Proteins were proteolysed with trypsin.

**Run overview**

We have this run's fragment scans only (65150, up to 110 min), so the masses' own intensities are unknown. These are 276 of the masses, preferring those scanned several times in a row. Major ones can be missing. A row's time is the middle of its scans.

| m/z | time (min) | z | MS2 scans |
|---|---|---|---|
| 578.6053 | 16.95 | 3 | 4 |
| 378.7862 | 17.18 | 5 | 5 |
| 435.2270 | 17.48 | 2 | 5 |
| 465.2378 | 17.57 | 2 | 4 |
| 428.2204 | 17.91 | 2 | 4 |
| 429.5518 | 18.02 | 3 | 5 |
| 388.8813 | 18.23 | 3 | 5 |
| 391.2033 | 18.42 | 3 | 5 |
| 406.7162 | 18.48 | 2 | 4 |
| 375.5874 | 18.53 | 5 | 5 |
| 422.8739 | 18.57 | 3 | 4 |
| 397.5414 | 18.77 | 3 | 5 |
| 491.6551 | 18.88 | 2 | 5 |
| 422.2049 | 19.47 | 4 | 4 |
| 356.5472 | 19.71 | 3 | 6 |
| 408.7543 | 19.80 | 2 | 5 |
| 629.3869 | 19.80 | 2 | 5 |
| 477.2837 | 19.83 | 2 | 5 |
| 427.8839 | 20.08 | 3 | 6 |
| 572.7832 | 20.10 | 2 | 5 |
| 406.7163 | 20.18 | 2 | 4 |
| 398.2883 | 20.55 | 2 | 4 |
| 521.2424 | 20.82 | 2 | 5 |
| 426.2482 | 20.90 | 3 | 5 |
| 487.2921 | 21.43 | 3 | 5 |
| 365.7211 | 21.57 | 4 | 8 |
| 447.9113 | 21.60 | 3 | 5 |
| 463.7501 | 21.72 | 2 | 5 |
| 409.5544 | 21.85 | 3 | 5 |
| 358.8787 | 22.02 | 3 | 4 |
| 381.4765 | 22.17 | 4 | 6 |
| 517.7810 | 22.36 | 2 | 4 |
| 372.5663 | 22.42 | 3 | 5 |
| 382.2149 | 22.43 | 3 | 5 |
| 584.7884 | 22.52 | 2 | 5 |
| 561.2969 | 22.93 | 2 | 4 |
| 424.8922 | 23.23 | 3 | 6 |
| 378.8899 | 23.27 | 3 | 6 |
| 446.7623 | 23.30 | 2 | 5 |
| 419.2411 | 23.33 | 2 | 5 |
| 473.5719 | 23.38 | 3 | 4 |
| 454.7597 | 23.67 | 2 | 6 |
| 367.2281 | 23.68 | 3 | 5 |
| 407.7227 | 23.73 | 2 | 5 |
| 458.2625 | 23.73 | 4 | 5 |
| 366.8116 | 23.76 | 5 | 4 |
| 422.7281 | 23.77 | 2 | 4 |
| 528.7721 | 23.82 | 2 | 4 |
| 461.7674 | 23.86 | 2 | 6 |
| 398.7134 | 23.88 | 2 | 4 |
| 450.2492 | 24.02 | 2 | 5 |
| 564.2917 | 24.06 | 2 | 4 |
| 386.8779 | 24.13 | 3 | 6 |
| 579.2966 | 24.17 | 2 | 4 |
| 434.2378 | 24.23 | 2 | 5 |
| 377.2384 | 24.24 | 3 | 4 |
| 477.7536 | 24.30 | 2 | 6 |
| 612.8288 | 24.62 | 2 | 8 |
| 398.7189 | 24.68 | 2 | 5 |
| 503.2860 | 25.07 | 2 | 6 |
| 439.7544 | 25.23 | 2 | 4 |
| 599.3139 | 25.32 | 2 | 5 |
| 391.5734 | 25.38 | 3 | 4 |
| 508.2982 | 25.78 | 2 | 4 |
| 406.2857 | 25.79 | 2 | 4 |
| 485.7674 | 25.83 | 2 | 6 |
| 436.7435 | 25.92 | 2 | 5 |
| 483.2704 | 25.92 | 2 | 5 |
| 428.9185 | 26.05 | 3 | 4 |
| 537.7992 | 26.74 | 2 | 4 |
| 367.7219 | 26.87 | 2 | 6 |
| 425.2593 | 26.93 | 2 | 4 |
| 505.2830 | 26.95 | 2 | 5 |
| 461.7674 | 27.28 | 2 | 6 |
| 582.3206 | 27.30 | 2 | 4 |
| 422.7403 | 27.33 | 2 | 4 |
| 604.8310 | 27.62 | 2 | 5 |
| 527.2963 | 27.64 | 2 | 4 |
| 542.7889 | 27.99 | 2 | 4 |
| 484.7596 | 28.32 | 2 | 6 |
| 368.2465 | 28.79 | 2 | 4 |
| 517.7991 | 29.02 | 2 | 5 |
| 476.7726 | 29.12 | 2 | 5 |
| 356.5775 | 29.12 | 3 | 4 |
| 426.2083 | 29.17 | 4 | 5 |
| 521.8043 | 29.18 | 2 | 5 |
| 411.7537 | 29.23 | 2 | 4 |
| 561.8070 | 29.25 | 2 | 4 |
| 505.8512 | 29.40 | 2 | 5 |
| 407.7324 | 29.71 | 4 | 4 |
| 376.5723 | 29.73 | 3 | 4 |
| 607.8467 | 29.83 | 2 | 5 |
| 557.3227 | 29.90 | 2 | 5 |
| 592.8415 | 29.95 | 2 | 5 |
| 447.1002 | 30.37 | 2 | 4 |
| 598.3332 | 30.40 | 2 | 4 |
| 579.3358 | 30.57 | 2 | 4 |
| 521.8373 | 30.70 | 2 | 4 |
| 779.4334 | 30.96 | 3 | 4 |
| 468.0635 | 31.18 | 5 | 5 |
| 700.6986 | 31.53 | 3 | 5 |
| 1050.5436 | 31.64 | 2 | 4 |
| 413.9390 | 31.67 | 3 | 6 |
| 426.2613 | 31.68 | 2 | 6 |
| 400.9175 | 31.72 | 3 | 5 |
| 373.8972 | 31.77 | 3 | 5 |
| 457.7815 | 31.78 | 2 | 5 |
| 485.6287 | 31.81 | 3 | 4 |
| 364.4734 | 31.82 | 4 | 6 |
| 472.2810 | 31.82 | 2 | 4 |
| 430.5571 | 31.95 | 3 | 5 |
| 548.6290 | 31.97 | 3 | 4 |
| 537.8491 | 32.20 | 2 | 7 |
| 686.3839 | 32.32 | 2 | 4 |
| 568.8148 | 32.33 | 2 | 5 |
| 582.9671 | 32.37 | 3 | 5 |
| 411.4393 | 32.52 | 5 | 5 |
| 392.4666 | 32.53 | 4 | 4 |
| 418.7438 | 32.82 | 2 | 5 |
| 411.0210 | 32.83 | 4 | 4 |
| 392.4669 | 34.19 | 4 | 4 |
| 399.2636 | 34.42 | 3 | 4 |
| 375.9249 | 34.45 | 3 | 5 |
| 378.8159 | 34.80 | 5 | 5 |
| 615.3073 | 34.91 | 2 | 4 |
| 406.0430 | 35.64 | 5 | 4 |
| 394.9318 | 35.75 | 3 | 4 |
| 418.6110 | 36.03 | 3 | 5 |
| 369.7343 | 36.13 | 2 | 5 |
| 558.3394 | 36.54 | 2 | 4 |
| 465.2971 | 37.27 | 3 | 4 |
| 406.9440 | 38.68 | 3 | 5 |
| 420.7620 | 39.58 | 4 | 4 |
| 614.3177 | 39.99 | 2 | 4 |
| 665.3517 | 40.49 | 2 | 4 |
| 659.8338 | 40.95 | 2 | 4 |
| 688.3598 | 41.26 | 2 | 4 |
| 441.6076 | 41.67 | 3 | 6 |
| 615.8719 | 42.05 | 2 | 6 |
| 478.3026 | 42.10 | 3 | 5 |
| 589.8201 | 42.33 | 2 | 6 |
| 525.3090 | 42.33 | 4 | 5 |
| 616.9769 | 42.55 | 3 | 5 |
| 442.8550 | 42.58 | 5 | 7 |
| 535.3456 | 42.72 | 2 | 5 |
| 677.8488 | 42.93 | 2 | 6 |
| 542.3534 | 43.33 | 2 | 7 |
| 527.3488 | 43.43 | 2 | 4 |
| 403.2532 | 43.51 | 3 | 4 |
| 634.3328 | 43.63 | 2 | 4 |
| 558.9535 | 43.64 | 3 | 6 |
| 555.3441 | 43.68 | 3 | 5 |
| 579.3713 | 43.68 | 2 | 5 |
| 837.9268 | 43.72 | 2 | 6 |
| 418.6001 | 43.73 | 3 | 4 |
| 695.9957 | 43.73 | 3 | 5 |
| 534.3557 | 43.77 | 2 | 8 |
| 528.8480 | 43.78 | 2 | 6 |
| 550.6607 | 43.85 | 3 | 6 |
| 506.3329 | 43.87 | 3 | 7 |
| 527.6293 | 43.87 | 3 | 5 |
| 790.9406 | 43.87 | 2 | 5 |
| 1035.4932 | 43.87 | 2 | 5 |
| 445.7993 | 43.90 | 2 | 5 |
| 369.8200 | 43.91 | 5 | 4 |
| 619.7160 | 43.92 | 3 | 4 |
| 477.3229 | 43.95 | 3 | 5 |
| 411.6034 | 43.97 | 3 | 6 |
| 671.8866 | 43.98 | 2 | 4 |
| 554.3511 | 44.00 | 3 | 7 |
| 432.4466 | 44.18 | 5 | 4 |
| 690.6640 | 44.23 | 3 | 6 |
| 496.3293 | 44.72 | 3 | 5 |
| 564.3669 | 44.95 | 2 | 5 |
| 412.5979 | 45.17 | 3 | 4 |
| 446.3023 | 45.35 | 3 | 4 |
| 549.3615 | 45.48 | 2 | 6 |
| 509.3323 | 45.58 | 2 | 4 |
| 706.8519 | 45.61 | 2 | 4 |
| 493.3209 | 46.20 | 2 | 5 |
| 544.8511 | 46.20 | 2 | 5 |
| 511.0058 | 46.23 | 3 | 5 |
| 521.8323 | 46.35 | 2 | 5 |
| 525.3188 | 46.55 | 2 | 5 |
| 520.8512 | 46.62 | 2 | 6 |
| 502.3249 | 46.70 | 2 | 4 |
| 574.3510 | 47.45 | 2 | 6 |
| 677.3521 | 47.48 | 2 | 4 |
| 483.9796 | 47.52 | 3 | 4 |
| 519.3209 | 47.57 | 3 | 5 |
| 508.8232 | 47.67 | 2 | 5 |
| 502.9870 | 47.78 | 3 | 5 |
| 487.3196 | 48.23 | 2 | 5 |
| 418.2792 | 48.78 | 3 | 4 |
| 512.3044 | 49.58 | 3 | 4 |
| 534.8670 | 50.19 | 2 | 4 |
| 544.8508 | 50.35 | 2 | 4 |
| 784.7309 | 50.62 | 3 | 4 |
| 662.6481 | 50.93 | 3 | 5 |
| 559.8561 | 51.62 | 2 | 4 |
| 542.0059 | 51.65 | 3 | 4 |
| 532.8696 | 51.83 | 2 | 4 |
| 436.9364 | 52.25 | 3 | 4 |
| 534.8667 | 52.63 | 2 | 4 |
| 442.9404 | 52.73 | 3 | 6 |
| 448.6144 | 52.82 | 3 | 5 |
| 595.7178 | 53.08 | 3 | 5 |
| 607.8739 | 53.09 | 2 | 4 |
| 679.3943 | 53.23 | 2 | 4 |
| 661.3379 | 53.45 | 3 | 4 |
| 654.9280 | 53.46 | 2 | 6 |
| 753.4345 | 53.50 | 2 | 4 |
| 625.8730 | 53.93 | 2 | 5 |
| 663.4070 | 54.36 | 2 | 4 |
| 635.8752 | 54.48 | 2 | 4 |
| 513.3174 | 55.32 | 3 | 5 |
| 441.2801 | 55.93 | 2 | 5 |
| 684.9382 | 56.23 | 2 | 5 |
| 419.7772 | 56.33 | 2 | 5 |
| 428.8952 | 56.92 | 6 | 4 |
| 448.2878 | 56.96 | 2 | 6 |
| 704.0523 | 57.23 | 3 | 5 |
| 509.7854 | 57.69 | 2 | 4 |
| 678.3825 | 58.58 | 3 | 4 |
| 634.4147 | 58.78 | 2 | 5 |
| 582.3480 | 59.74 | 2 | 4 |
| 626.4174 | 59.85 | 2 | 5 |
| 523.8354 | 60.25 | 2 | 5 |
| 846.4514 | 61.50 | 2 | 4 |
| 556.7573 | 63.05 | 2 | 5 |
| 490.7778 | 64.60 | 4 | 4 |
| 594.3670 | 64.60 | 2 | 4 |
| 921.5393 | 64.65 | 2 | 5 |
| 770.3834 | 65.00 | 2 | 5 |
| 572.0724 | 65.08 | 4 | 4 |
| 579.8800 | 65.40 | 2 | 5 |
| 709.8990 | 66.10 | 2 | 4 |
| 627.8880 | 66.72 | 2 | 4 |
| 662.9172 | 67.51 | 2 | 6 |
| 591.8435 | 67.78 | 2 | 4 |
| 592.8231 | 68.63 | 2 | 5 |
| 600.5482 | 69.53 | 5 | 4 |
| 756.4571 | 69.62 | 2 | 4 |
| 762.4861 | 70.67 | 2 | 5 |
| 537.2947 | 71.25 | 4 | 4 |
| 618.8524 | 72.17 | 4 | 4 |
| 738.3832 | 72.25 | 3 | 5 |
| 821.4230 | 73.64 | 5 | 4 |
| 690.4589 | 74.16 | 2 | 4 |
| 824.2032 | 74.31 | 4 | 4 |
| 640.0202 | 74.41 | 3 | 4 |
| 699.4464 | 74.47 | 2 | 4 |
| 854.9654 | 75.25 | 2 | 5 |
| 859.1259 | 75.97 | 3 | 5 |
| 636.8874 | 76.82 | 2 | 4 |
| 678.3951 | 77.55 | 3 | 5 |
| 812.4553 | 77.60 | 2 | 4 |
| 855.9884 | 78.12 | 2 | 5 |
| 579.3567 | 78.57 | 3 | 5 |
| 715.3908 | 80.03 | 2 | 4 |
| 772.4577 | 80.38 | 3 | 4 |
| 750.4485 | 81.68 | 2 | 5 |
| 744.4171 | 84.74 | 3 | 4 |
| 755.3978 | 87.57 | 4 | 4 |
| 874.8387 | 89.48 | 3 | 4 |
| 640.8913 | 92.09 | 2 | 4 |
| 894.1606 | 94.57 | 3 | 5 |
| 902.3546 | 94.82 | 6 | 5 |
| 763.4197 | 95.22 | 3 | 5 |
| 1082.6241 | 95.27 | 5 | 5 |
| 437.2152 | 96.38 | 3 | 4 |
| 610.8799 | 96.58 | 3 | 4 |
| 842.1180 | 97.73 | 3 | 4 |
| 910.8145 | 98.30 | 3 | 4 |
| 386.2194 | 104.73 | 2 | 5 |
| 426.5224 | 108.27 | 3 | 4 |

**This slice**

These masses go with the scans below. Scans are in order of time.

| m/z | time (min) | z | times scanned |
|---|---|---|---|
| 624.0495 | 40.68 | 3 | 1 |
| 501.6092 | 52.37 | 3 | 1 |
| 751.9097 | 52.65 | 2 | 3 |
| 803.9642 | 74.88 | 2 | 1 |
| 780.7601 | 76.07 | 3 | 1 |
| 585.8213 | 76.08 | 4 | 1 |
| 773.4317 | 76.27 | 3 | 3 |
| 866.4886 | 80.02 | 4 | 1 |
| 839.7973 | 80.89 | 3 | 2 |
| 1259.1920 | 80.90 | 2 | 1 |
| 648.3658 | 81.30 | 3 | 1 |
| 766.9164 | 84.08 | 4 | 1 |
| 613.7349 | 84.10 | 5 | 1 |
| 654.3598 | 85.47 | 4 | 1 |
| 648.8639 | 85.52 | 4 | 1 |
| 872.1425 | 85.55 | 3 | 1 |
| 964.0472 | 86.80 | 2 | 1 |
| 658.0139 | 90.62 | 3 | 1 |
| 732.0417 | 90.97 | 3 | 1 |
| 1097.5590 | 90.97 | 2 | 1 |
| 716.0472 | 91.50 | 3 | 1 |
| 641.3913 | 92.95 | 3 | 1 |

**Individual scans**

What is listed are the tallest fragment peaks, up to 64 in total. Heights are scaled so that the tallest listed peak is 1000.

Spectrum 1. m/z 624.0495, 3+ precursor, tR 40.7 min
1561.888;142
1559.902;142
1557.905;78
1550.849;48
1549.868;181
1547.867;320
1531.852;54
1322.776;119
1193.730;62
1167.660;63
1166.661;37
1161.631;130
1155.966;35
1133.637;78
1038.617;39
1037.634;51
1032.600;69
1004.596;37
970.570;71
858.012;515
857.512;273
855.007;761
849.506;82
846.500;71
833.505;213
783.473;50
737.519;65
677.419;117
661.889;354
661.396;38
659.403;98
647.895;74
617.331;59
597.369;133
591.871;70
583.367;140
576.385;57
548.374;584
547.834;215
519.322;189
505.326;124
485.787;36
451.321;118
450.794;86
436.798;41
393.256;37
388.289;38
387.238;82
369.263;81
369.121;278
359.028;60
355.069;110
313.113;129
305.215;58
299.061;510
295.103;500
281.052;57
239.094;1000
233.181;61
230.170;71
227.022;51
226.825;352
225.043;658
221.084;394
Fragment matches: 451.32 -> y1 +K[+304.2071], 548.37 -> y2 +P, 677.42 -> y3 +E, 833.51 -> y5 +GV, 970.57 -> y6 +H, 485.79 -> y6^2, 1133.64 -> y7 +Y, 737.52 -> b1 +[+304.2071]-K[+304.2071], 369.26 -> b1^2, 450.79 -> b2^2 +Y, 1037.63 -> b3 +H, 519.32 -> b3^2, 547.83 -> b4^2 +G, 1193.73 -> b5 +V, 597.37 -> b5^2, 1322.78 -> b6 +E, 661.89 -> b6^2, 659.40 -> y3-H2O, 305.22 -> tag ion
Putative peptide: [+304.2071]-K[+304.2071]YHGVEPK[+304.2071] (confident)

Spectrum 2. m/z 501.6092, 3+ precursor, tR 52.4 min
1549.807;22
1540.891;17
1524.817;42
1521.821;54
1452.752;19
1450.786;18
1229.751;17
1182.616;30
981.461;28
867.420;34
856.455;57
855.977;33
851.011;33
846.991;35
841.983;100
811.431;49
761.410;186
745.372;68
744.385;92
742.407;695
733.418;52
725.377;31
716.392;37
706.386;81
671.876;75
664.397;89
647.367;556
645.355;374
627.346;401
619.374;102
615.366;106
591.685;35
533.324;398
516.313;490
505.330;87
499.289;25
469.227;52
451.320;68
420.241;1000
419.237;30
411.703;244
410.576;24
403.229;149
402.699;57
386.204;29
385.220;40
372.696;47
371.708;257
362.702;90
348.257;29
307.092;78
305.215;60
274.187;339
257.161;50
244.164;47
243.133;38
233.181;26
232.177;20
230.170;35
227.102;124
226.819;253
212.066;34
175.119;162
Fragment matches: 175.12 -> y1 +R, 274.19 -> y2 +V, 403.23 -> y3 +E, 516.31 -> y4 +I, 645.36 -> y5 +E, 742.41 -> y6 +P, 371.71 -> y6^2, 856.46 -> y7 +N, 420.24 -> b1 +[+304.2071]-D, 533.32 -> b2 +I, 647.37 -> b3 +N, 761.41 -> b4 +N, 257.16 -> y2-NH3, 385.22 -> y3-H2O, 386.20 -> y3-NH3, 499.29 -> y4-NH3, 627.35 -> y5-H2O, 725.38 -> y6-NH3, 362.70 -> y6-H2O^2, 744.39 -> b4-NH3, 505.33 -> a2, 619.37 -> a3, 733.42 -> a4, 227.10 -> internal PE, 243.13 -> internal EI, 469.23 -> internal PEIE, 305.22 -> tag ion
Putative peptide: [+304.2071]-DINNPEIEVR (confident)

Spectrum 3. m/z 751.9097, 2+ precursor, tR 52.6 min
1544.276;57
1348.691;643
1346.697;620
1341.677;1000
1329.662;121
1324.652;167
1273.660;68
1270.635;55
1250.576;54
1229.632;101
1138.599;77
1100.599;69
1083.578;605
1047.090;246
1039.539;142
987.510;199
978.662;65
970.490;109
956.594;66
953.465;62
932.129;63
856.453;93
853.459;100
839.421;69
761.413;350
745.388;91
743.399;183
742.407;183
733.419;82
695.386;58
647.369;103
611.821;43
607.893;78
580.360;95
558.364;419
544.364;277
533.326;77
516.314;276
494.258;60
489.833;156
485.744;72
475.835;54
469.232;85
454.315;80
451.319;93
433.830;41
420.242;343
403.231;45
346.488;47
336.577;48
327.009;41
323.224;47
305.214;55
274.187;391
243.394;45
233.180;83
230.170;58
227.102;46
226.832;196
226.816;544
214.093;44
Same neutral mass as scan 2, in a different charge state and at about the same time. Recurring here: scan 2's b2, b3, b4, y2, y3, y4, y6 and y7.
Fragment matches: 274.19 -> y2 +VR, 403.23 -> y3 +E, 516.31 -> y4 +I, 742.41 -> y6 +PE, 856.45 -> y7 +N, 970.49 -> y8 +N, 1083.58 -> y9 +I, 420.24 -> b1 +[+304.2071]-D, 533.33 -> b2 +I, 647.37 -> b3 +N, 761.41 -> b4 +N, 987.51 -> b6 +PE, 1100.60 -> b7 +I, 1229.63 -> b8 +E, 839.42 -> y7-NH3, 953.47 -> y8-NH3, 733.42 -> a4, 743.40 -> precursor-NH3^2, 469.23 -> internal PEIE, 305.21 -> tag ion
Putative peptide: [+304.2071]-DINNPEIEVR (confident)

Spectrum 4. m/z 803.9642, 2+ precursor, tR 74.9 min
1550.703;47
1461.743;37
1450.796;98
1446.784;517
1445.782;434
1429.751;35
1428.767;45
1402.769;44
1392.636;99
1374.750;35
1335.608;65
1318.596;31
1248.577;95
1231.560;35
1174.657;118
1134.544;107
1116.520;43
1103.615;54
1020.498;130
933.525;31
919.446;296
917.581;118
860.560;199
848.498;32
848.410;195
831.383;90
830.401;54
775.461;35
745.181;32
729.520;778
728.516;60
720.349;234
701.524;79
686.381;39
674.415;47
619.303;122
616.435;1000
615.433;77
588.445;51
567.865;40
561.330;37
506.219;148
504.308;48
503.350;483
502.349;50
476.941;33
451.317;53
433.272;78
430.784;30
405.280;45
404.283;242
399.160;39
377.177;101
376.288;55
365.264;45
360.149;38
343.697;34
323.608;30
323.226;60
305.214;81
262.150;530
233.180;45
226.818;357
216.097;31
Fragment matches: 1103.62 -> y10, 1174.66 -> y11 +A, 433.27 -> b1 +[+304.2071]-Q, 504.31 -> b2 +A, 561.33 -> b3 +G, 674.42 -> b4 +I, 775.46 -> b5 +T, 405.28 -> a1, 305.21 -> tag ion
Putative peptide: [+304.2071]-QAGITWSGTLLR (fairly confident)
Likely co-fragmented peptide: [+304.2071]-VVLIMGTGSNNTAQTIEDSR (3+), giving 262.15 -> y2, 377.18 -> y3, 503.35 -> b2, 506.22 -> y4, 616.44 -> b3, 619.30 -> y5, 720.35 -> y6, 729.52 -> b4, 848.41 -> y7, 860.56 -> b5, 917.58 -> b6, 919.45 -> y8, 1020.50 -> y9, 1248.58 -> y11, 1335.61 -> y12, 1392.64 -> y13, 1550.70 -> y15

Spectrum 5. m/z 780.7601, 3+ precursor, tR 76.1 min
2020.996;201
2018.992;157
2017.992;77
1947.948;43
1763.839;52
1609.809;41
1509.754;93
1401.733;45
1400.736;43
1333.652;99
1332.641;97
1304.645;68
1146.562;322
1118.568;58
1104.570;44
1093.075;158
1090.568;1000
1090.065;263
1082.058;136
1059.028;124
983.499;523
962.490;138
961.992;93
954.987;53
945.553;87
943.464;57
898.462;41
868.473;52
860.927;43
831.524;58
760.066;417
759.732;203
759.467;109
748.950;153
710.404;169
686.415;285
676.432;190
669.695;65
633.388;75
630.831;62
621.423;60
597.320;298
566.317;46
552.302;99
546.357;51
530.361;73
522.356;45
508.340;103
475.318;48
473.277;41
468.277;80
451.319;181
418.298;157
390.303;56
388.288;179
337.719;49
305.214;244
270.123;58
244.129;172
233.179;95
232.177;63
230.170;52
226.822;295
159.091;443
Fragment matches: none made
Putative peptide: unassigned

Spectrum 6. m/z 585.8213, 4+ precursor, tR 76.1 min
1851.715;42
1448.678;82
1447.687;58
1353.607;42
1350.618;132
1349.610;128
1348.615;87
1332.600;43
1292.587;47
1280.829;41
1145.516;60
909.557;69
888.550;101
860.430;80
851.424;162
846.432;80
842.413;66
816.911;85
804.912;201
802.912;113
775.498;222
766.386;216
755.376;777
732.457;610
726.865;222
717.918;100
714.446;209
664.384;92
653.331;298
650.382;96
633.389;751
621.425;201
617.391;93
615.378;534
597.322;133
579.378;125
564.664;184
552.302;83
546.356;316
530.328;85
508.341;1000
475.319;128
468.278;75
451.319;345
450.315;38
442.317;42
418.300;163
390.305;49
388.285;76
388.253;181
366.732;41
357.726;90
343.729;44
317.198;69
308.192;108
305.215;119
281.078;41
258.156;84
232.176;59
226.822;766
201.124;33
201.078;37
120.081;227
Fragment matches: 451.32 -> y1 +K[+304.2071], 508.34 -> y2 +G, 621.43 -> y3 +L, 653.33 -> y10^2, 726.87 -> y11^2 +F, 755.38 -> y12^2 +G, 804.91 -> y13^2 +V, 418.30 -> b1 +[+304.2071]-L, 475.32 -> b2 +G, 546.36 -> b3 +A, 633.39 -> b4 +S, 732.46 -> b5 +V, 888.55 -> b7 +VG, 615.38 -> b4-H2O, 714.45 -> b5-H2O, 390.31 -> a1, 201.12 -> internal SL, 120.08 -> imm F, 305.22 -> tag ion
Putative peptide: [+304.2071]-LGASVVGFSDSANTSLGK[+304.2071] + a sodium ion in place of a proton (+21.982 Da) (site open) (fairly confident)

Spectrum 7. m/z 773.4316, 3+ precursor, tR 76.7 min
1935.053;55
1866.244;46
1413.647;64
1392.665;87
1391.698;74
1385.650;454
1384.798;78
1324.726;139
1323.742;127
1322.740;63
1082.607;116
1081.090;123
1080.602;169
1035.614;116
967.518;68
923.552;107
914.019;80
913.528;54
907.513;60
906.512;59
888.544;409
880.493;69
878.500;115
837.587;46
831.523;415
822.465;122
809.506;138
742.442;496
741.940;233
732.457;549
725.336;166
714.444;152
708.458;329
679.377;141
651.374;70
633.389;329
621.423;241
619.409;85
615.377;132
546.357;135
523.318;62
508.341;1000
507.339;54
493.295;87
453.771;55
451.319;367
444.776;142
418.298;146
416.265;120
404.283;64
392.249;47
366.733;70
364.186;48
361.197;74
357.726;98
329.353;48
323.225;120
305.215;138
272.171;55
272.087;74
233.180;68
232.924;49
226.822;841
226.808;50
Compared with scan 6, the neutral mass is about 21.98 Da lighter. Shared peaks include scan 6's b1, b3, b4, b5, b7, y1, y2 and y3.
Fragment matches: 451.32 -> y1 +K[+304.2071], 508.34 -> y2 +G, 621.42 -> y3 +L, 708.46 -> y4 +S, 809.51 -> y5 +T, 923.55 -> y6 +N, 418.30 -> b1 +[+304.2071]-L, 546.36 -> b3 +GA, 633.39 -> b4 +S, 732.46 -> b5 +V, 831.52 -> b6 +V, 888.54 -> b7 +G, 1035.61 -> b8 +F, 615.38 -> b4-H2O, 714.44 -> b5-H2O, 305.22 -> tag ion
Putative peptide: [+304.2071]-LGASVVGFSDSANTSLGK[+304.2071] (confident)

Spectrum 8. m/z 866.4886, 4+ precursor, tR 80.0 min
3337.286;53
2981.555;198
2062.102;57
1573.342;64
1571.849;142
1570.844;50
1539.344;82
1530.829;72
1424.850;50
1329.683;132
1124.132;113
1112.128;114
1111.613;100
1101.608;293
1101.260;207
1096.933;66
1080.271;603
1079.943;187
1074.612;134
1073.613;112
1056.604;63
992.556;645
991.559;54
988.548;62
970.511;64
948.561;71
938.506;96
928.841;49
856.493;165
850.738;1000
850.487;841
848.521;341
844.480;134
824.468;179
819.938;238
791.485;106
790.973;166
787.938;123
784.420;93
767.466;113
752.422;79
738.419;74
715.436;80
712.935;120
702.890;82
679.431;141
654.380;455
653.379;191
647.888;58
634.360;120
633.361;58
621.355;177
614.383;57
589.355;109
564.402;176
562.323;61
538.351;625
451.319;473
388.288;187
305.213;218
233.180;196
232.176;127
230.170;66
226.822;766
Fragment matches: 451.32 -> y1 +K[+304.2071], 564.40 -> y2 +L, 679.43 -> y3 +D, 992.56 -> y6 +PTD, 1424.85 -> y7 +K[+304.2071], 712.94 -> y7^2, 790.97 -> y9^2 +GV, 856.49 -> y10^2 +M, 948.56 -> y12^2 +AI, 1111.61 -> y14^2 +YY, 621.36 -> b5^2, 702.89 -> b6^2 +Y, 784.42 -> b7^2 +Y, 819.94 -> b8^2 +A, 970.51 -> b11^2 +IMG, 824.47 -> b13^3 +VK[+304.2071], 928.84 -> b16^3 +PTD, 850.49 -> precursor-CH4SO^4, 305.21 -> tag ion, 850.74 -> precursor-CH4SO^4 M+1
Putative peptide: [+304.2071]-M[+15.9949]ELK[+304.2071]DYYAIMGVK[+304.2071]PTDDLK[+304.2071] (confident)

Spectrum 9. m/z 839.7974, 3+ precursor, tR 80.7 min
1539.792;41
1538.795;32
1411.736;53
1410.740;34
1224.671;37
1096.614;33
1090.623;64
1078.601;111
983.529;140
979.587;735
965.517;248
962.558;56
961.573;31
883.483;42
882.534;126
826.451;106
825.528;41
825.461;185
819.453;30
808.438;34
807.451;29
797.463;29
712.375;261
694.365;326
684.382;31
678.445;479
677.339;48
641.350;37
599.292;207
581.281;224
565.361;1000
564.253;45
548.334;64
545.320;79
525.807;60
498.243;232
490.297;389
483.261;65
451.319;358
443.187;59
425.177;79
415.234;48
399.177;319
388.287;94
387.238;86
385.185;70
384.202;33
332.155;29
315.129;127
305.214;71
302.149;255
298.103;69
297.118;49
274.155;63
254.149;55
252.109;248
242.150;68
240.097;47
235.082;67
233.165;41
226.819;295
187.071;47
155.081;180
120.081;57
Fragment matches: 451.32 -> y1 +K[+304.2071], 565.36 -> y2 +N, 678.45 -> y3 +I, 882.53 -> y5 +GF, 979.59 -> y6 +P, 490.30 -> y6^2, 252.11 -> b2 +NH, 399.18 -> b3 +F, 498.24 -> b4 +V, 599.29 -> b5 +T, 712.38 -> b6 +I, 825.46 -> b7 +L, 983.53 -> b9 +GT, 1096.61 -> b10 +I, 1224.67 -> b11 +Q, 641.35 -> b12^2 +G, 1410.74 -> b13 +E, 1538.80 -> b14 +Q, 548.33 -> y2-NH3, 962.56 -> y6-NH3, 1090.62 -> y7-NH3, 235.08 -> b2-NH3, 581.28 -> b5-H2O, 694.37 -> b6-H2O, 807.45 -> b7-H2O, 808.44 -> b7-NH3, 965.52 -> b9-H2O, 483.26 -> b9-H2O^2, 1078.60 -> b10-H2O, 684.38 -> a6, 797.46 -> a7, 155.08 -> internal PG, 187.07 -> internal GE, 242.15 -> internal IQ, 297.12 -> internal QGE-H2O, 302.15 -> internal PGF, 315.13 -> internal QGE, 384.20 -> internal HFV, 415.23 -> internal PGFI, 443.19 -> internal QGEQ, 120.08 -> imm F, 305.21 -> tag ion, 1411.74 -> b13 M+1, 1539.79 -> b14 M+1
Putative peptide: NHFVTILGTIQGEQPGFINK[+304.2071] (confident)

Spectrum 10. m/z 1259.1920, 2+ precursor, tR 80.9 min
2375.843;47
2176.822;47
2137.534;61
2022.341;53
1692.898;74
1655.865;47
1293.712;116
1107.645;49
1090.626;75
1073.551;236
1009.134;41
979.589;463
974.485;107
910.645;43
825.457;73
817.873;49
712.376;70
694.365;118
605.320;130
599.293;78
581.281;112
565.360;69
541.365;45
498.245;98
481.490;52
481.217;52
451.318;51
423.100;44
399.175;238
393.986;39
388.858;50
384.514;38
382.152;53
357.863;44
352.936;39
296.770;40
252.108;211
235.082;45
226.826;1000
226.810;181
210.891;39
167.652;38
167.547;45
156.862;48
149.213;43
The same neutral mass as scan 9, in a different charge state and at about the same time. Shared peaks include that scan's b3, b4, b5, b6, b7, y1, y2 and y6.
Fragment matches: 451.32 -> y1 +K[+304.2071], 565.36 -> y2 +N, 979.59 -> y6, 1107.65 -> y7 +Q, 1293.71 -> y9 +GE, 252.11 -> b2 +NH, 399.18 -> b3 +F, 498.25 -> b4 +V, 599.29 -> b5 +T, 712.38 -> b6 +I, 825.46 -> b7 +L, 1090.63 -> y7-NH3, 235.08 -> b2-NH3, 382.15 -> b3-NH3, 481.22 -> b4-NH3, 581.28 -> b5-H2O, 694.37 -> b6-H2O
Putative peptide: NHFVTILGTIQGEQPGFINK[+304.2071] (confident)

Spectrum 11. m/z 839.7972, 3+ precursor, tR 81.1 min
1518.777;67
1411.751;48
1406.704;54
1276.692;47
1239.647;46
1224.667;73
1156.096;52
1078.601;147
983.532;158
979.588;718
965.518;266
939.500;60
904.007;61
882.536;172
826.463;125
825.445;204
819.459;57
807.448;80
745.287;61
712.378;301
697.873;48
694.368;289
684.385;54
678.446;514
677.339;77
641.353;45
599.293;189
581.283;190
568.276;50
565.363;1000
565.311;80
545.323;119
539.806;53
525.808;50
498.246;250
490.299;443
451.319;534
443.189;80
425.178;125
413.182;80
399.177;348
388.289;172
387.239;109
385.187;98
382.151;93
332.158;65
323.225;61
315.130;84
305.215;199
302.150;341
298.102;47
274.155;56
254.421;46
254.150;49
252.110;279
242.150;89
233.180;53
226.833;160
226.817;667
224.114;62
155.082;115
The same neutral mass as scan 10, at another charge and at about the same time. Recurring here: scan 10's b2, b3, b4, b5, b6, y1, y2 and y6.
Fragment matches: 451.32 -> y1 +K[+304.2071], 565.36 -> y2 +N, 678.45 -> y3 +I, 882.54 -> y5 +GF, 979.59 -> y6 +P, 490.30 -> y6^2, 252.11 -> b2 +NH, 399.18 -> b3 +F, 498.25 -> b4 +V, 599.29 -> b5 +T, 712.38 -> b6 +I, 983.53 -> b9 +LGT, 1224.67 -> b11 +IQ, 641.35 -> b12^2 +G, 1276.69 -> y9-NH3, 382.15 -> b3-NH3, 581.28 -> b5-H2O, 694.37 -> b6-H2O, 807.45 -> b7-H2O, 965.52 -> b9-H2O, 1078.60 -> b10-H2O, 539.81 -> b10-H2O^2, 224.11 -> a2, 684.39 -> a6, 155.08 -> internal PG, 242.15 -> internal IQ, 302.15 -> internal PGF, 315.13 -> internal QGE, 443.19 -> internal QGEQ, 305.22 -> tag ion
Putative peptide: NHFVTILGTIQGEQPGFINK[+304.2071] (confident)

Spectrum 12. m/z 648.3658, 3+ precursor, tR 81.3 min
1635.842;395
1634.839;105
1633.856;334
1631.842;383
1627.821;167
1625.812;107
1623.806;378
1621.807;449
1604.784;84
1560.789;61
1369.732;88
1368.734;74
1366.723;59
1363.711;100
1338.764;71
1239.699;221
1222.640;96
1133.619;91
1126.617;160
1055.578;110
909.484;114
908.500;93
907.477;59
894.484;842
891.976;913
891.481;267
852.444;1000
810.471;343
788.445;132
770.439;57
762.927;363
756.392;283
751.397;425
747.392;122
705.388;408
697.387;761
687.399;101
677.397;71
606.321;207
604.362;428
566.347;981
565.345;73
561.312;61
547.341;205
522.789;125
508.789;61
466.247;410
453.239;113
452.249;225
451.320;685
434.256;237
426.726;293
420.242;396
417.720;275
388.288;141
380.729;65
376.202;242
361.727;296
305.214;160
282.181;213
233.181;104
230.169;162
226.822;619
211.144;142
Fragment matches: 451.32 -> y1 +K[+304.2071], 566.35 -> y2 +D, 697.39 -> y3 +M, 810.47 -> y4 +L, 434.26 -> b1 +[+304.2071]-E, 547.34 -> b2 +I, 604.36 -> b3 +G, 751.40 -> b4 +M[+15.9949], 852.44 -> b5 +T, 1133.62 -> b8 +PLA, 687.40 -> b4-CH4SO, 788.45 -> b5-CH4SO, 282.18 -> internal PLA, 305.21 -> tag ion
Putative peptide: [+304.2071]-EIGM[+15.9949]TPLALMDK[+304.2071] (confident)

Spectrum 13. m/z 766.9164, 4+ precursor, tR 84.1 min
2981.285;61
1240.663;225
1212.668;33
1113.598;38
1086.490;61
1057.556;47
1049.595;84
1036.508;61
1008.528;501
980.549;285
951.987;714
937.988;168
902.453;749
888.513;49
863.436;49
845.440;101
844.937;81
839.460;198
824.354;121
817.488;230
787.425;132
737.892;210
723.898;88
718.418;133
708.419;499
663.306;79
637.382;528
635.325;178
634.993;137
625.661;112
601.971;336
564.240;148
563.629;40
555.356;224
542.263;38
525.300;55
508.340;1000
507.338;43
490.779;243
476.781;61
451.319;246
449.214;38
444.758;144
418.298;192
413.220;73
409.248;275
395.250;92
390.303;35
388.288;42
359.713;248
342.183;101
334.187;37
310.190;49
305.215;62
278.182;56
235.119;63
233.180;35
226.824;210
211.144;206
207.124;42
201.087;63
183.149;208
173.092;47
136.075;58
Fragment matches: 451.32 -> y1 +K[+304.2071], 508.34 -> y2 +G, 637.38 -> y3 +E, 708.42 -> y4 +A, 839.46 -> y5 +M, 1049.60 -> y7 +PL, 525.30 -> y7^2, 418.30 -> b1 +[+304.2071]-L, 555.36 -> b2 +H, 278.18 -> b2^2, 718.42 -> b3 +Y, 359.71 -> b3^2, 817.49 -> b4 +V, 409.25 -> b4^2, 980.55 -> b5 +Y, 490.78 -> b5^2, 1240.66 -> b7 +PY, 737.89 -> b9^2 +PH, 787.43 -> b10^2 +V, 844.94 -> b11^2 +D, 563.63 -> b11^3, 902.45 -> b12^2 +D, 601.97 -> b12^3, 951.99 -> b13^2 +V, 634.99 -> b13^3, 1008.53 -> b14^2 +I, 1113.60 -> b16^2 +PL, 310.19 -> y3-H2O^2, 390.30 -> a1, 1212.67 -> a7, 173.09 -> internal AE-CO, 183.15 -> internal IP-CO, 201.09 -> internal AE, 207.12 -> internal PH-CO, 211.14 -> internal IP, 235.12 -> internal PH, 334.19 -> internal PHV, 342.18 -> internal PLM, 413.22 -> internal PLMA, 449.21 -> internal PHVD, 542.26 -> internal PLMAE, 564.24 -> internal PHVDD, 663.31 -> internal PHVDDV, 136.08 -> imm Y, 305.22 -> tag ion, 635.33 -> b13^3 M+1, 845.44 -> b11^2 M+1
Putative peptide: [+304.2071]-LHYVYPYPHVDDVIPLMAEGK[+304.2071] (confident)

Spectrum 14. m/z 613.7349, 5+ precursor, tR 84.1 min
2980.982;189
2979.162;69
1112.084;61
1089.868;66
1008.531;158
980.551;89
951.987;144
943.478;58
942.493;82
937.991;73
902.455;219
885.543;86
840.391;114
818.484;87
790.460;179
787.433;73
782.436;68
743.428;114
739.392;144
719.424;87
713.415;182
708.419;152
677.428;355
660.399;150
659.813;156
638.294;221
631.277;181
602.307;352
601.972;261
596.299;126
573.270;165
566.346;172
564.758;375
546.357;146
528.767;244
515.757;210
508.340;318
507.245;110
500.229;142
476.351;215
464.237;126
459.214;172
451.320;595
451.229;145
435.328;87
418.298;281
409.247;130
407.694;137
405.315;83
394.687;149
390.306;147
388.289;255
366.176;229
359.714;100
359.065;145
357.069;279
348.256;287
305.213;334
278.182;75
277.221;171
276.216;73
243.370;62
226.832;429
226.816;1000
The same neutral mass as scan 13, in a different charge state and at about the same time. Shared peaks include that scan's b10^2, b12^2, b12^3, b13^2, b14^2, y1, y2 and y4.
Fragment matches: 451.32 -> y1 +K[+304.2071], 508.34 -> y2 +G, 708.42 -> y4 +AE, 418.30 -> b1 +[+304.2071]-L, 278.18 -> b2^2 +H, 359.71 -> b3^2 +Y, 409.25 -> b4^2 +V, 980.55 -> b5 +Y, 787.43 -> b10^2, 902.46 -> b12^2 +DD, 601.97 -> b12^3, 951.99 -> b13^2 +V, 1008.53 -> b14^2 +I, 390.31 -> a1, 305.21 -> tag ion, 602.31 -> b12^3 M+1
Putative peptide: [+304.2071]-LHYVYPYPHVDDVIPLMAEGK[+304.2071] (confident)

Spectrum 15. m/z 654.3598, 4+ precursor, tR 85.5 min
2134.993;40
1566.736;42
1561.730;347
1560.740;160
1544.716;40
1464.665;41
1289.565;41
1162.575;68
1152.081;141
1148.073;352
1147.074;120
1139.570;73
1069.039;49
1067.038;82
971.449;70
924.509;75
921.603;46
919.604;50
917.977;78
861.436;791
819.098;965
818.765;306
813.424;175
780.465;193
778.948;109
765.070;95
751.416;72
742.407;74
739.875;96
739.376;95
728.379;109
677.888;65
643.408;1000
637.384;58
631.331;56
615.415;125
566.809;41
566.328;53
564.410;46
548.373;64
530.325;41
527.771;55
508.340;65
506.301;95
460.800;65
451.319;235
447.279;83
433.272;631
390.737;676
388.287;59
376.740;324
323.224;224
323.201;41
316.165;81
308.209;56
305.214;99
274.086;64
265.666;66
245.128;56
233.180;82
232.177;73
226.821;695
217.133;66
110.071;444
Fragment matches: 451.32 -> y1 +K[+304.2071], 508.34 -> y2 +G, 637.38 -> y3 +E, 739.38 -> y10^2, 861.44 -> y12^2 +PF, 917.98 -> y13^2 +I, 433.27 -> b1 +[+304.2071]-Q, 530.33 -> b2 +P, 643.41 -> b3 +L, 780.47 -> b4 +H, 390.74 -> b4^2, 447.28 -> b5^2 +I, 615.42 -> a3, 217.13 -> internal PF-CO, 245.13 -> internal PF, 316.17 -> internal PFA, 110.07 -> imm H, 305.21 -> tag ion, 739.88 -> y10^2 M+1
Putative peptide: [+304.2071]-QPLHIPFAIELYDNEGK[+304.2071] plus a sodium ion in place of a proton (+21.982 Da), site not determined (fairly confident)

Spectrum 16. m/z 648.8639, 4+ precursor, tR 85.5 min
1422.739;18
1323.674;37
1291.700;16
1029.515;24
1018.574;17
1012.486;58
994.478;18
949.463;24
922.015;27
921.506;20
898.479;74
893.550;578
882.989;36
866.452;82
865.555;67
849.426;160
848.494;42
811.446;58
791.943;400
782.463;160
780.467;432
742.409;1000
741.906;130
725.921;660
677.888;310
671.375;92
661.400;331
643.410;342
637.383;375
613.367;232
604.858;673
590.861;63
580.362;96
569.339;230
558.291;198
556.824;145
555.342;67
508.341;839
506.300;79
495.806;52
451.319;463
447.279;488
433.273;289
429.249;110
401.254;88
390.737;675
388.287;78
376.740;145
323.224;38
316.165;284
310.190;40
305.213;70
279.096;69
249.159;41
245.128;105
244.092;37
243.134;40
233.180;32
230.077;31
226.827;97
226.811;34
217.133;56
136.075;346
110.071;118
Relative to scan 15, this peptide measures about 21.98 Da lighter. Recurring here: that scan's b1, b3, b4, b4^2, b5^2, y1, y2 and y3.
Fragment matches: 451.32 -> y1 +K[+304.2071], 508.34 -> y2 +G, 637.38 -> y3 +E, 866.45 -> y5 +DN, 1029.52 -> y6 +Y, 433.27 -> b1 +[+304.2071]-Q, 643.41 -> b3 +PL, 780.47 -> b4 +H, 390.74 -> b4^2, 893.55 -> b5 +I, 447.28 -> b5^2, 495.81 -> b6^2 +P, 569.34 -> b7^2 +F, 604.86 -> b8^2 +A, 661.40 -> b9^2 +I, 725.92 -> b10^2 +E, 782.46 -> b11^2 +L, 921.51 -> b13^2 +YD, 310.19 -> y3-H2O^2, 849.43 -> y5-NH3, 1012.49 -> y6-NH3, 898.48 -> y13-NH3^2, 865.56 -> a5, 217.13 -> internal PF-CO, 230.08 -> internal DN, 243.13 -> internal IE, 244.09 -> internal NE, 245.13 -> internal PF, 279.10 -> internal YD, 316.17 -> internal PFA, 429.25 -> internal IPFA, 558.29 -> internal PFAIE, 671.38 -> internal PFAIEL, 110.07 -> imm H, 136.08 -> imm Y, 305.21 -> tag ion, 922.02 -> b13^2 M+1
Putative peptide: [+304.2071]-QPLHIPFAIELYDNEGK[+304.2071] (confident)

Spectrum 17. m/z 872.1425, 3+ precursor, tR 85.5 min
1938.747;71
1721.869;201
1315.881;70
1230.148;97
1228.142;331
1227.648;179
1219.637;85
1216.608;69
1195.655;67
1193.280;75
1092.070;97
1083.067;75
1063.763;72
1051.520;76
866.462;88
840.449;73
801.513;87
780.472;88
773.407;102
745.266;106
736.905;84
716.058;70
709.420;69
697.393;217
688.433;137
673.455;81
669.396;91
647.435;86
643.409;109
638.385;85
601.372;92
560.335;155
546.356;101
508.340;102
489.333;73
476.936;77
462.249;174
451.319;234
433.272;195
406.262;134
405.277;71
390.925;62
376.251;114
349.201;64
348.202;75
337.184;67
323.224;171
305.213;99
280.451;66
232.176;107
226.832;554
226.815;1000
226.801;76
The same neutral mass as scan 15, in a different charge state and at about the same time. A modification may sit on another residue here, which would move the fragments between the two sites. Recurring here: scan 15's b1, b3, b4, y1 and y2.
Fragment matches: 451.32 -> y1 +K[+304.2071], 508.34 -> y2 +G, 773.41 -> y4 +NE[+21.9819], 1721.87 -> y12, 433.27 -> b1 +[+304.2071]-Q, 643.41 -> b3 +PL, 780.47 -> b4 +H, 1083.07 -> y16-NH3^2, 560.34 -> b7-H2O^2, 405.28 -> a1, 866.46 -> precursor-NH3^3, 348.20 -> internal PLH, 305.21 -> tag ion
Putative peptide: [+304.2071]-QPLHIPFAIELYDNEGK[+304.2071] with a sodium ion in place of a proton (+21.982 Da); the site is not settled (fairly confident)

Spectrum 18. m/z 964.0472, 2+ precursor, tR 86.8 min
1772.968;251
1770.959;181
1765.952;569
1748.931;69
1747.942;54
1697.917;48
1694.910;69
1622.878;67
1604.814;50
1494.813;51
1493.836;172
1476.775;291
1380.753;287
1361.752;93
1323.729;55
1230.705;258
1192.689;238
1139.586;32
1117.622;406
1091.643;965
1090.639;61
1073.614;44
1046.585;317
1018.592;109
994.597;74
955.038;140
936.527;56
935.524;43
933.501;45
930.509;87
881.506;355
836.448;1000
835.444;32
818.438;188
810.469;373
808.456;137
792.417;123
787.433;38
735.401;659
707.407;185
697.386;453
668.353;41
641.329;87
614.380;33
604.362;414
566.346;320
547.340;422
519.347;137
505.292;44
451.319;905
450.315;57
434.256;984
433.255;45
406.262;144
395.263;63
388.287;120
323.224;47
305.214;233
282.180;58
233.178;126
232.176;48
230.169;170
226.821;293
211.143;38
Compared with scan 12, this peptide measures about 16.00 Da lighter. Shared peaks include scan 12's b1, b2, b3, y1, y2, y3 and y4. Moved by the same mass: scan 12's b4 to 735.40, b5 to 836.45, b8 to 1117.62.
Fragment matches: 451.32 -> y1 +K[+304.2071], 566.35 -> y2 +D, 697.39 -> y3 +M, 810.47 -> y4 +L, 881.51 -> y5 +A, 994.60 -> y6 +L, 1091.64 -> y7 +P, 1192.69 -> y8 +T, 1323.73 -> y9 +M, 1380.75 -> y10 +G, 1493.84 -> y11 +I, 434.26 -> b1 +[+304.2071]-E, 547.34 -> b2 +I, 604.36 -> b3 +G, 735.40 -> b4 +M, 836.45 -> b5 +T, 933.50 -> b6 +P, 1046.59 -> b7 +L, 1117.62 -> b8 +A, 1230.71 -> b9 +L, 1361.75 -> b10 +M, 1476.78 -> b11 +D, 818.44 -> b5-H2O, 406.26 -> a1, 519.35 -> a2, 707.41 -> a4, 808.46 -> a5, 1018.59 -> a7, 955.04 -> precursor-H2O^2, 211.14 -> internal PL, 282.18 -> internal PLA, 395.26 -> internal PLAL, 641.33 -> internal PLALMD, 305.21 -> tag ion
Putative peptide: [+304.2071]-EIGMTPLALMDK[+304.2071] (confident)

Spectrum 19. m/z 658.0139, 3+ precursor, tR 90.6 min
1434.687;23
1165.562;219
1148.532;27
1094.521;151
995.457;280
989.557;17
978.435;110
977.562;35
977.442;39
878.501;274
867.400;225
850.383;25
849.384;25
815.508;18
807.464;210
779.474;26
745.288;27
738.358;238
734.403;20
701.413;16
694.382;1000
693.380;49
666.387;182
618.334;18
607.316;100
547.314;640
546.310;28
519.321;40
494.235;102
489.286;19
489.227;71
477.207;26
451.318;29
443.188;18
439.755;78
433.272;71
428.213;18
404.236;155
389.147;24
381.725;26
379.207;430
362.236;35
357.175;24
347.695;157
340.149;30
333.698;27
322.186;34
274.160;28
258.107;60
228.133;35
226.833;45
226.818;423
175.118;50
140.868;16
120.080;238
Fragment matches: 175.12 -> y1 +R, 322.19 -> y2 +F, 379.21 -> y3 +G, 494.24 -> y4 +D, 607.32 -> y5 +L, 738.36 -> y6 +M, 867.40 -> y7 +E, 995.46 -> y8 +Q, 1094.52 -> y9 +V, 1165.56 -> y10 +A, 362.24 -> b1 +[+304.2071]-G, 433.27 -> b2 +A, 547.31 -> b3 +N, 694.38 -> b4 +F, 807.46 -> b5 +I, 878.50 -> b6 +A, 977.56 -> b7 +V, 477.21 -> y4-NH3, 849.38 -> y7-H2O, 977.44 -> y8-H2O, 978.44 -> y8-NH3, 489.23 -> y8-H2O^2, 1148.53 -> y10-NH3, 519.32 -> a3, 666.39 -> a4, 779.47 -> a5, 228.13 -> internal VQ, 258.11 -> internal QE, 357.18 -> internal VQE, 389.15 -> internal QEM, 428.21 -> internal AVQE, 120.08 -> imm F, 850.38 -> y7-H2O M+1
Putative peptide: [+304.2071]-GANFIAVQEMLDGFR (leaning)

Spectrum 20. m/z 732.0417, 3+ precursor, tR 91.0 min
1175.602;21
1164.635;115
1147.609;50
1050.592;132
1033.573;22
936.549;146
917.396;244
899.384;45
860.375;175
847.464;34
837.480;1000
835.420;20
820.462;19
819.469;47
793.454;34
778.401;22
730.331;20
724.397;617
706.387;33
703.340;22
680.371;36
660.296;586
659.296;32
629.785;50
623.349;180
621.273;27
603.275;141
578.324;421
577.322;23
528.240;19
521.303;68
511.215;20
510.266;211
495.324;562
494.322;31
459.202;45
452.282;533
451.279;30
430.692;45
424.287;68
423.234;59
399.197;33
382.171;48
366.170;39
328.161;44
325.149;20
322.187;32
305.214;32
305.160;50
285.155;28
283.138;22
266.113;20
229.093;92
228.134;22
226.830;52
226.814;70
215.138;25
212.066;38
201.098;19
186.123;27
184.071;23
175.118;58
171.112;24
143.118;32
Fragment matches: 175.12 -> y1 +R, 322.19 -> y2 +F, 423.23 -> y3 +T, 510.27 -> y4 +S, 623.35 -> y5 +L, 724.40 -> y6 +T, 837.48 -> y7 +I, 936.55 -> y8 +V, 1050.59 -> y9 +N, 1164.64 -> y10 +N, 452.28 -> b1 +[+304.2071]-F, 603.28 -> b2 +C[+47.9847], 660.30 -> b3 +G, 860.38 -> b5 +AE, 917.40 -> b6 +G, 305.16 -> y2-NH3, 706.39 -> y6-H2O, 819.47 -> y7-H2O, 820.46 -> y7-NH3, 1033.57 -> y9-NH3, 1147.61 -> y10-NH3, 899.38 -> b6-H2O, 424.29 -> a1, 143.12 -> internal GL-CO, 171.11 -> internal GL, 201.10 -> internal NN-CO, 215.14 -> internal IT, 228.13 -> internal LN, 229.09 -> internal NN, 285.16 -> internal GLN, 328.16 -> internal NNV, 399.20 -> internal GLNN, 305.21 -> tag ion
Putative peptide: [+304.2071]-FC[+47.9847]GAEGLNNVITLSTFR (fairly confident)

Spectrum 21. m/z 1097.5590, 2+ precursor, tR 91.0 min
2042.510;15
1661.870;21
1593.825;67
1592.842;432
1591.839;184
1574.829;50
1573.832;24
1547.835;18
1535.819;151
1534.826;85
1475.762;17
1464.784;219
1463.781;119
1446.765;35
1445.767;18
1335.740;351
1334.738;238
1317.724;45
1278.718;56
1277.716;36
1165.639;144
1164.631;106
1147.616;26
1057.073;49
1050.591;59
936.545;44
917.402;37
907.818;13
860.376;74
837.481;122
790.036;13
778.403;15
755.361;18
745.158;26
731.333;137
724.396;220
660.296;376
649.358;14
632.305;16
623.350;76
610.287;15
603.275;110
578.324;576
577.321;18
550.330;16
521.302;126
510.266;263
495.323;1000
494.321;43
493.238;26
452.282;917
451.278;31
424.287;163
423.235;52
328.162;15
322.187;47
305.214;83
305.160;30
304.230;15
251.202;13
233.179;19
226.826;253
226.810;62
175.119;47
The same neutral mass as scan 20, in a different charge state and at about the same time. Recurring here: scan 20's y3, y4, y5, y6, y7, y8, y9 and y10.
Fragment matches: 175.12 -> y1 +R, 322.19 -> y2 +F, 423.24 -> y3 +T, 510.27 -> y4 +S, 623.35 -> y5 +L, 724.40 -> y6 +T, 837.48 -> y7 +I, 936.55 -> y8 +V, 1050.59 -> y9 +N, 1164.63 -> y10 +N, 1277.72 -> y11 +L, 1334.74 -> y12 +G, 1463.78 -> y13 +E, 1534.83 -> y14 +A, 1591.84 -> y15 +G, 452.28 -> b1 +[+304.2071]-F, 603.28 -> b2 +C[+47.9847], 660.30 -> b3 +G, 731.33 -> b4 +A, 860.38 -> b5 +E, 917.40 -> b6 +G, 305.16 -> y2-NH3, 493.24 -> y4-NH3, 1147.62 -> y10-NH3, 1317.72 -> y12-NH3, 1445.77 -> y13-H2O, 1446.77 -> y13-NH3, 1573.83 -> y15-H2O, 424.29 -> a1, 632.31 -> a3, 328.16 -> internal NNV, 305.21 -> tag ion, 1165.64 -> y10 M+1, 1278.72 -> y11 M+1, 1335.74 -> y12 M+1, 1535.82 -> y14 M+1
Putative peptide: [+304.2071]-FC[+47.9847]GAEGLNNVITLSTFR (fairly confident)

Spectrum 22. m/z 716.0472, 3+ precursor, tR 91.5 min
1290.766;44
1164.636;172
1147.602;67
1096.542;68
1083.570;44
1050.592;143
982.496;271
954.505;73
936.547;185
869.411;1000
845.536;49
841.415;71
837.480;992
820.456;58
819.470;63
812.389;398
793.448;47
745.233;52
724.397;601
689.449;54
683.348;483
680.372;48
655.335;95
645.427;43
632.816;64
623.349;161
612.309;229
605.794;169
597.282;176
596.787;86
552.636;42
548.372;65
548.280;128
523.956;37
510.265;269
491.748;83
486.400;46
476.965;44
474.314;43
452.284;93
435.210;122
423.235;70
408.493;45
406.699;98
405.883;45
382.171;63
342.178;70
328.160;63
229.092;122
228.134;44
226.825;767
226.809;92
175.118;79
Compared with scan 20, this peptide measures about 47.98 Da lighter. Recurring here: scan 20's y3, y4, y5, y6, y7, y8, y9 and y10. Shifted by that mass: scan 20's b3 to 612.31, b5 to 812.39, b6 to 869.41.
Fragment matches: 175.12 -> y1 +R, 423.24 -> y3 +TF, 510.27 -> y4 +S, 623.35 -> y5 +L, 724.40 -> y6 +T, 837.48 -> y7 +I, 936.55 -> y8 +V, 1050.59 -> y9 +N, 1164.64 -> y10 +N, 452.28 -> b1 +[+304.2071]-F, 612.31 -> b3 +CG, 683.35 -> b4 +A, 812.39 -> b5 +E, 869.41 -> b6 +G, 982.50 -> b7 +L, 1096.54 -> b8 +N, 819.47 -> y7-H2O, 820.46 -> y7-NH3, 1147.60 -> y10-NH3, 841.42 -> a6, 954.51 -> a7, 228.13 -> internal LN, 229.09 -> internal NN, 328.16 -> internal NNV, 342.18 -> internal LNN
Putative peptide: [+304.2071]-FCGAEGLNNVITLSTFR (confident)

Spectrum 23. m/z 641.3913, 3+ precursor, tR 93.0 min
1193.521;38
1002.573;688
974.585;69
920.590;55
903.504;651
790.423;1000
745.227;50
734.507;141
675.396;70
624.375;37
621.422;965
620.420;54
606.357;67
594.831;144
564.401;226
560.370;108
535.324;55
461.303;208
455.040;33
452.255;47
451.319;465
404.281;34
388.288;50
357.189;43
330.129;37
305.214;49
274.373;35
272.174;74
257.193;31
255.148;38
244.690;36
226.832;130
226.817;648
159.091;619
Fragment matches: 451.32 -> y1 +K[+304.2071], 564.40 -> y2 +L, 621.42 -> y3 +G, 734.51 -> y4 +L, 920.59 -> y5 +W, 461.30 -> b2 +[+304.2071]-GV, 560.37 -> b3 +V, 675.40 -> b4 +D, 790.42 -> b5 +D, 903.50 -> b6 +L, 1002.57 -> b7 +V, 974.59 -> a7, 330.13 -> internal VDD, 357.19 -> internal WLG, 159.09 -> imm W, 305.21 -> tag ion
Putative peptide: [+304.2071]-GVVDDLVWLGLK[+304.2071] (confident)

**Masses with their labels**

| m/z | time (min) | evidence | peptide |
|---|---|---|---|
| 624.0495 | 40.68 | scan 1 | [+304.2071]-K[+304.2071]YHGVEPK[+304.2071] |
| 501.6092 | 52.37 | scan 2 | [+304.2071]-DINNPEIEVR |
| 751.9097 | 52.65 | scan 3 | [+304.2071]-DINNPEIEVR |
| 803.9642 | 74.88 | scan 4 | [+304.2071]-QAGITWSGTLLR |
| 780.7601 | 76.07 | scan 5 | unlabelled |
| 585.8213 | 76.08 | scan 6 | [+304.2071]-LGASVVGFSDSANTSLGK[+304.2071] with a sodium ion in place of a proton (+21.982 Da) (unlocalised) |
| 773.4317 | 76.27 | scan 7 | [+304.2071]-LGASVVGFSDSANTSLGK[+304.2071] |
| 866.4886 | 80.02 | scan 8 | [+304.2071]-M[+15.9949]ELK[+304.2071]DYYAIMGVK[+304.2071]PTDDLK[+304.2071] |
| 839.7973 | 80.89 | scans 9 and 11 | NHFVTILGTIQGEQPGFINK[+304.2071] |
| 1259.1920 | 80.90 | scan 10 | NHFVTILGTIQGEQPGFINK[+304.2071] |
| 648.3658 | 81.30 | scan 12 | [+304.2071]-EIGM[+15.9949]TPLALMDK[+304.2071] |
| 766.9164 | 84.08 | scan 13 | [+304.2071]-LHYVYPYPHVDDVIPLMAEGK[+304.2071] |
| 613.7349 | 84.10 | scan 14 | [+304.2071]-LHYVYPYPHVDDVIPLMAEGK[+304.2071] |
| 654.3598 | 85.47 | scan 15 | [+304.2071]-QPLHIPFAIELYDNEGK[+304.2071] with a sodium ion in place of a proton (+21.982 Da) (unlocalised) |
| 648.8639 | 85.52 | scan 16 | [+304.2071]-QPLHIPFAIELYDNEGK[+304.2071] |
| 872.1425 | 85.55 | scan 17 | [+304.2071]-QPLHIPFAIELYDNEGK[+304.2071], carrying a sodium ion in place of a proton (+21.982 Da) at an undetermined site |
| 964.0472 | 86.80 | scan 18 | [+304.2071]-EIGMTPLALMDK[+304.2071] |
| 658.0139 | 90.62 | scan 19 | [+304.2071]-GANFIAVQEMLDGFR (uncertain) |
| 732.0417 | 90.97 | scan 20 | [+304.2071]-FC[+47.9847]GAEGLNNVITLSTFR |
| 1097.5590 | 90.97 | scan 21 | [+304.2071]-FC[+47.9847]GAEGLNNVITLSTFR |
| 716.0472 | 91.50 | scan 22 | [+304.2071]-FCGAEGLNNVITLSTFR |
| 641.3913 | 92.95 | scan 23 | [+304.2071]-GVVDDLVWLGLK[+304.2071] |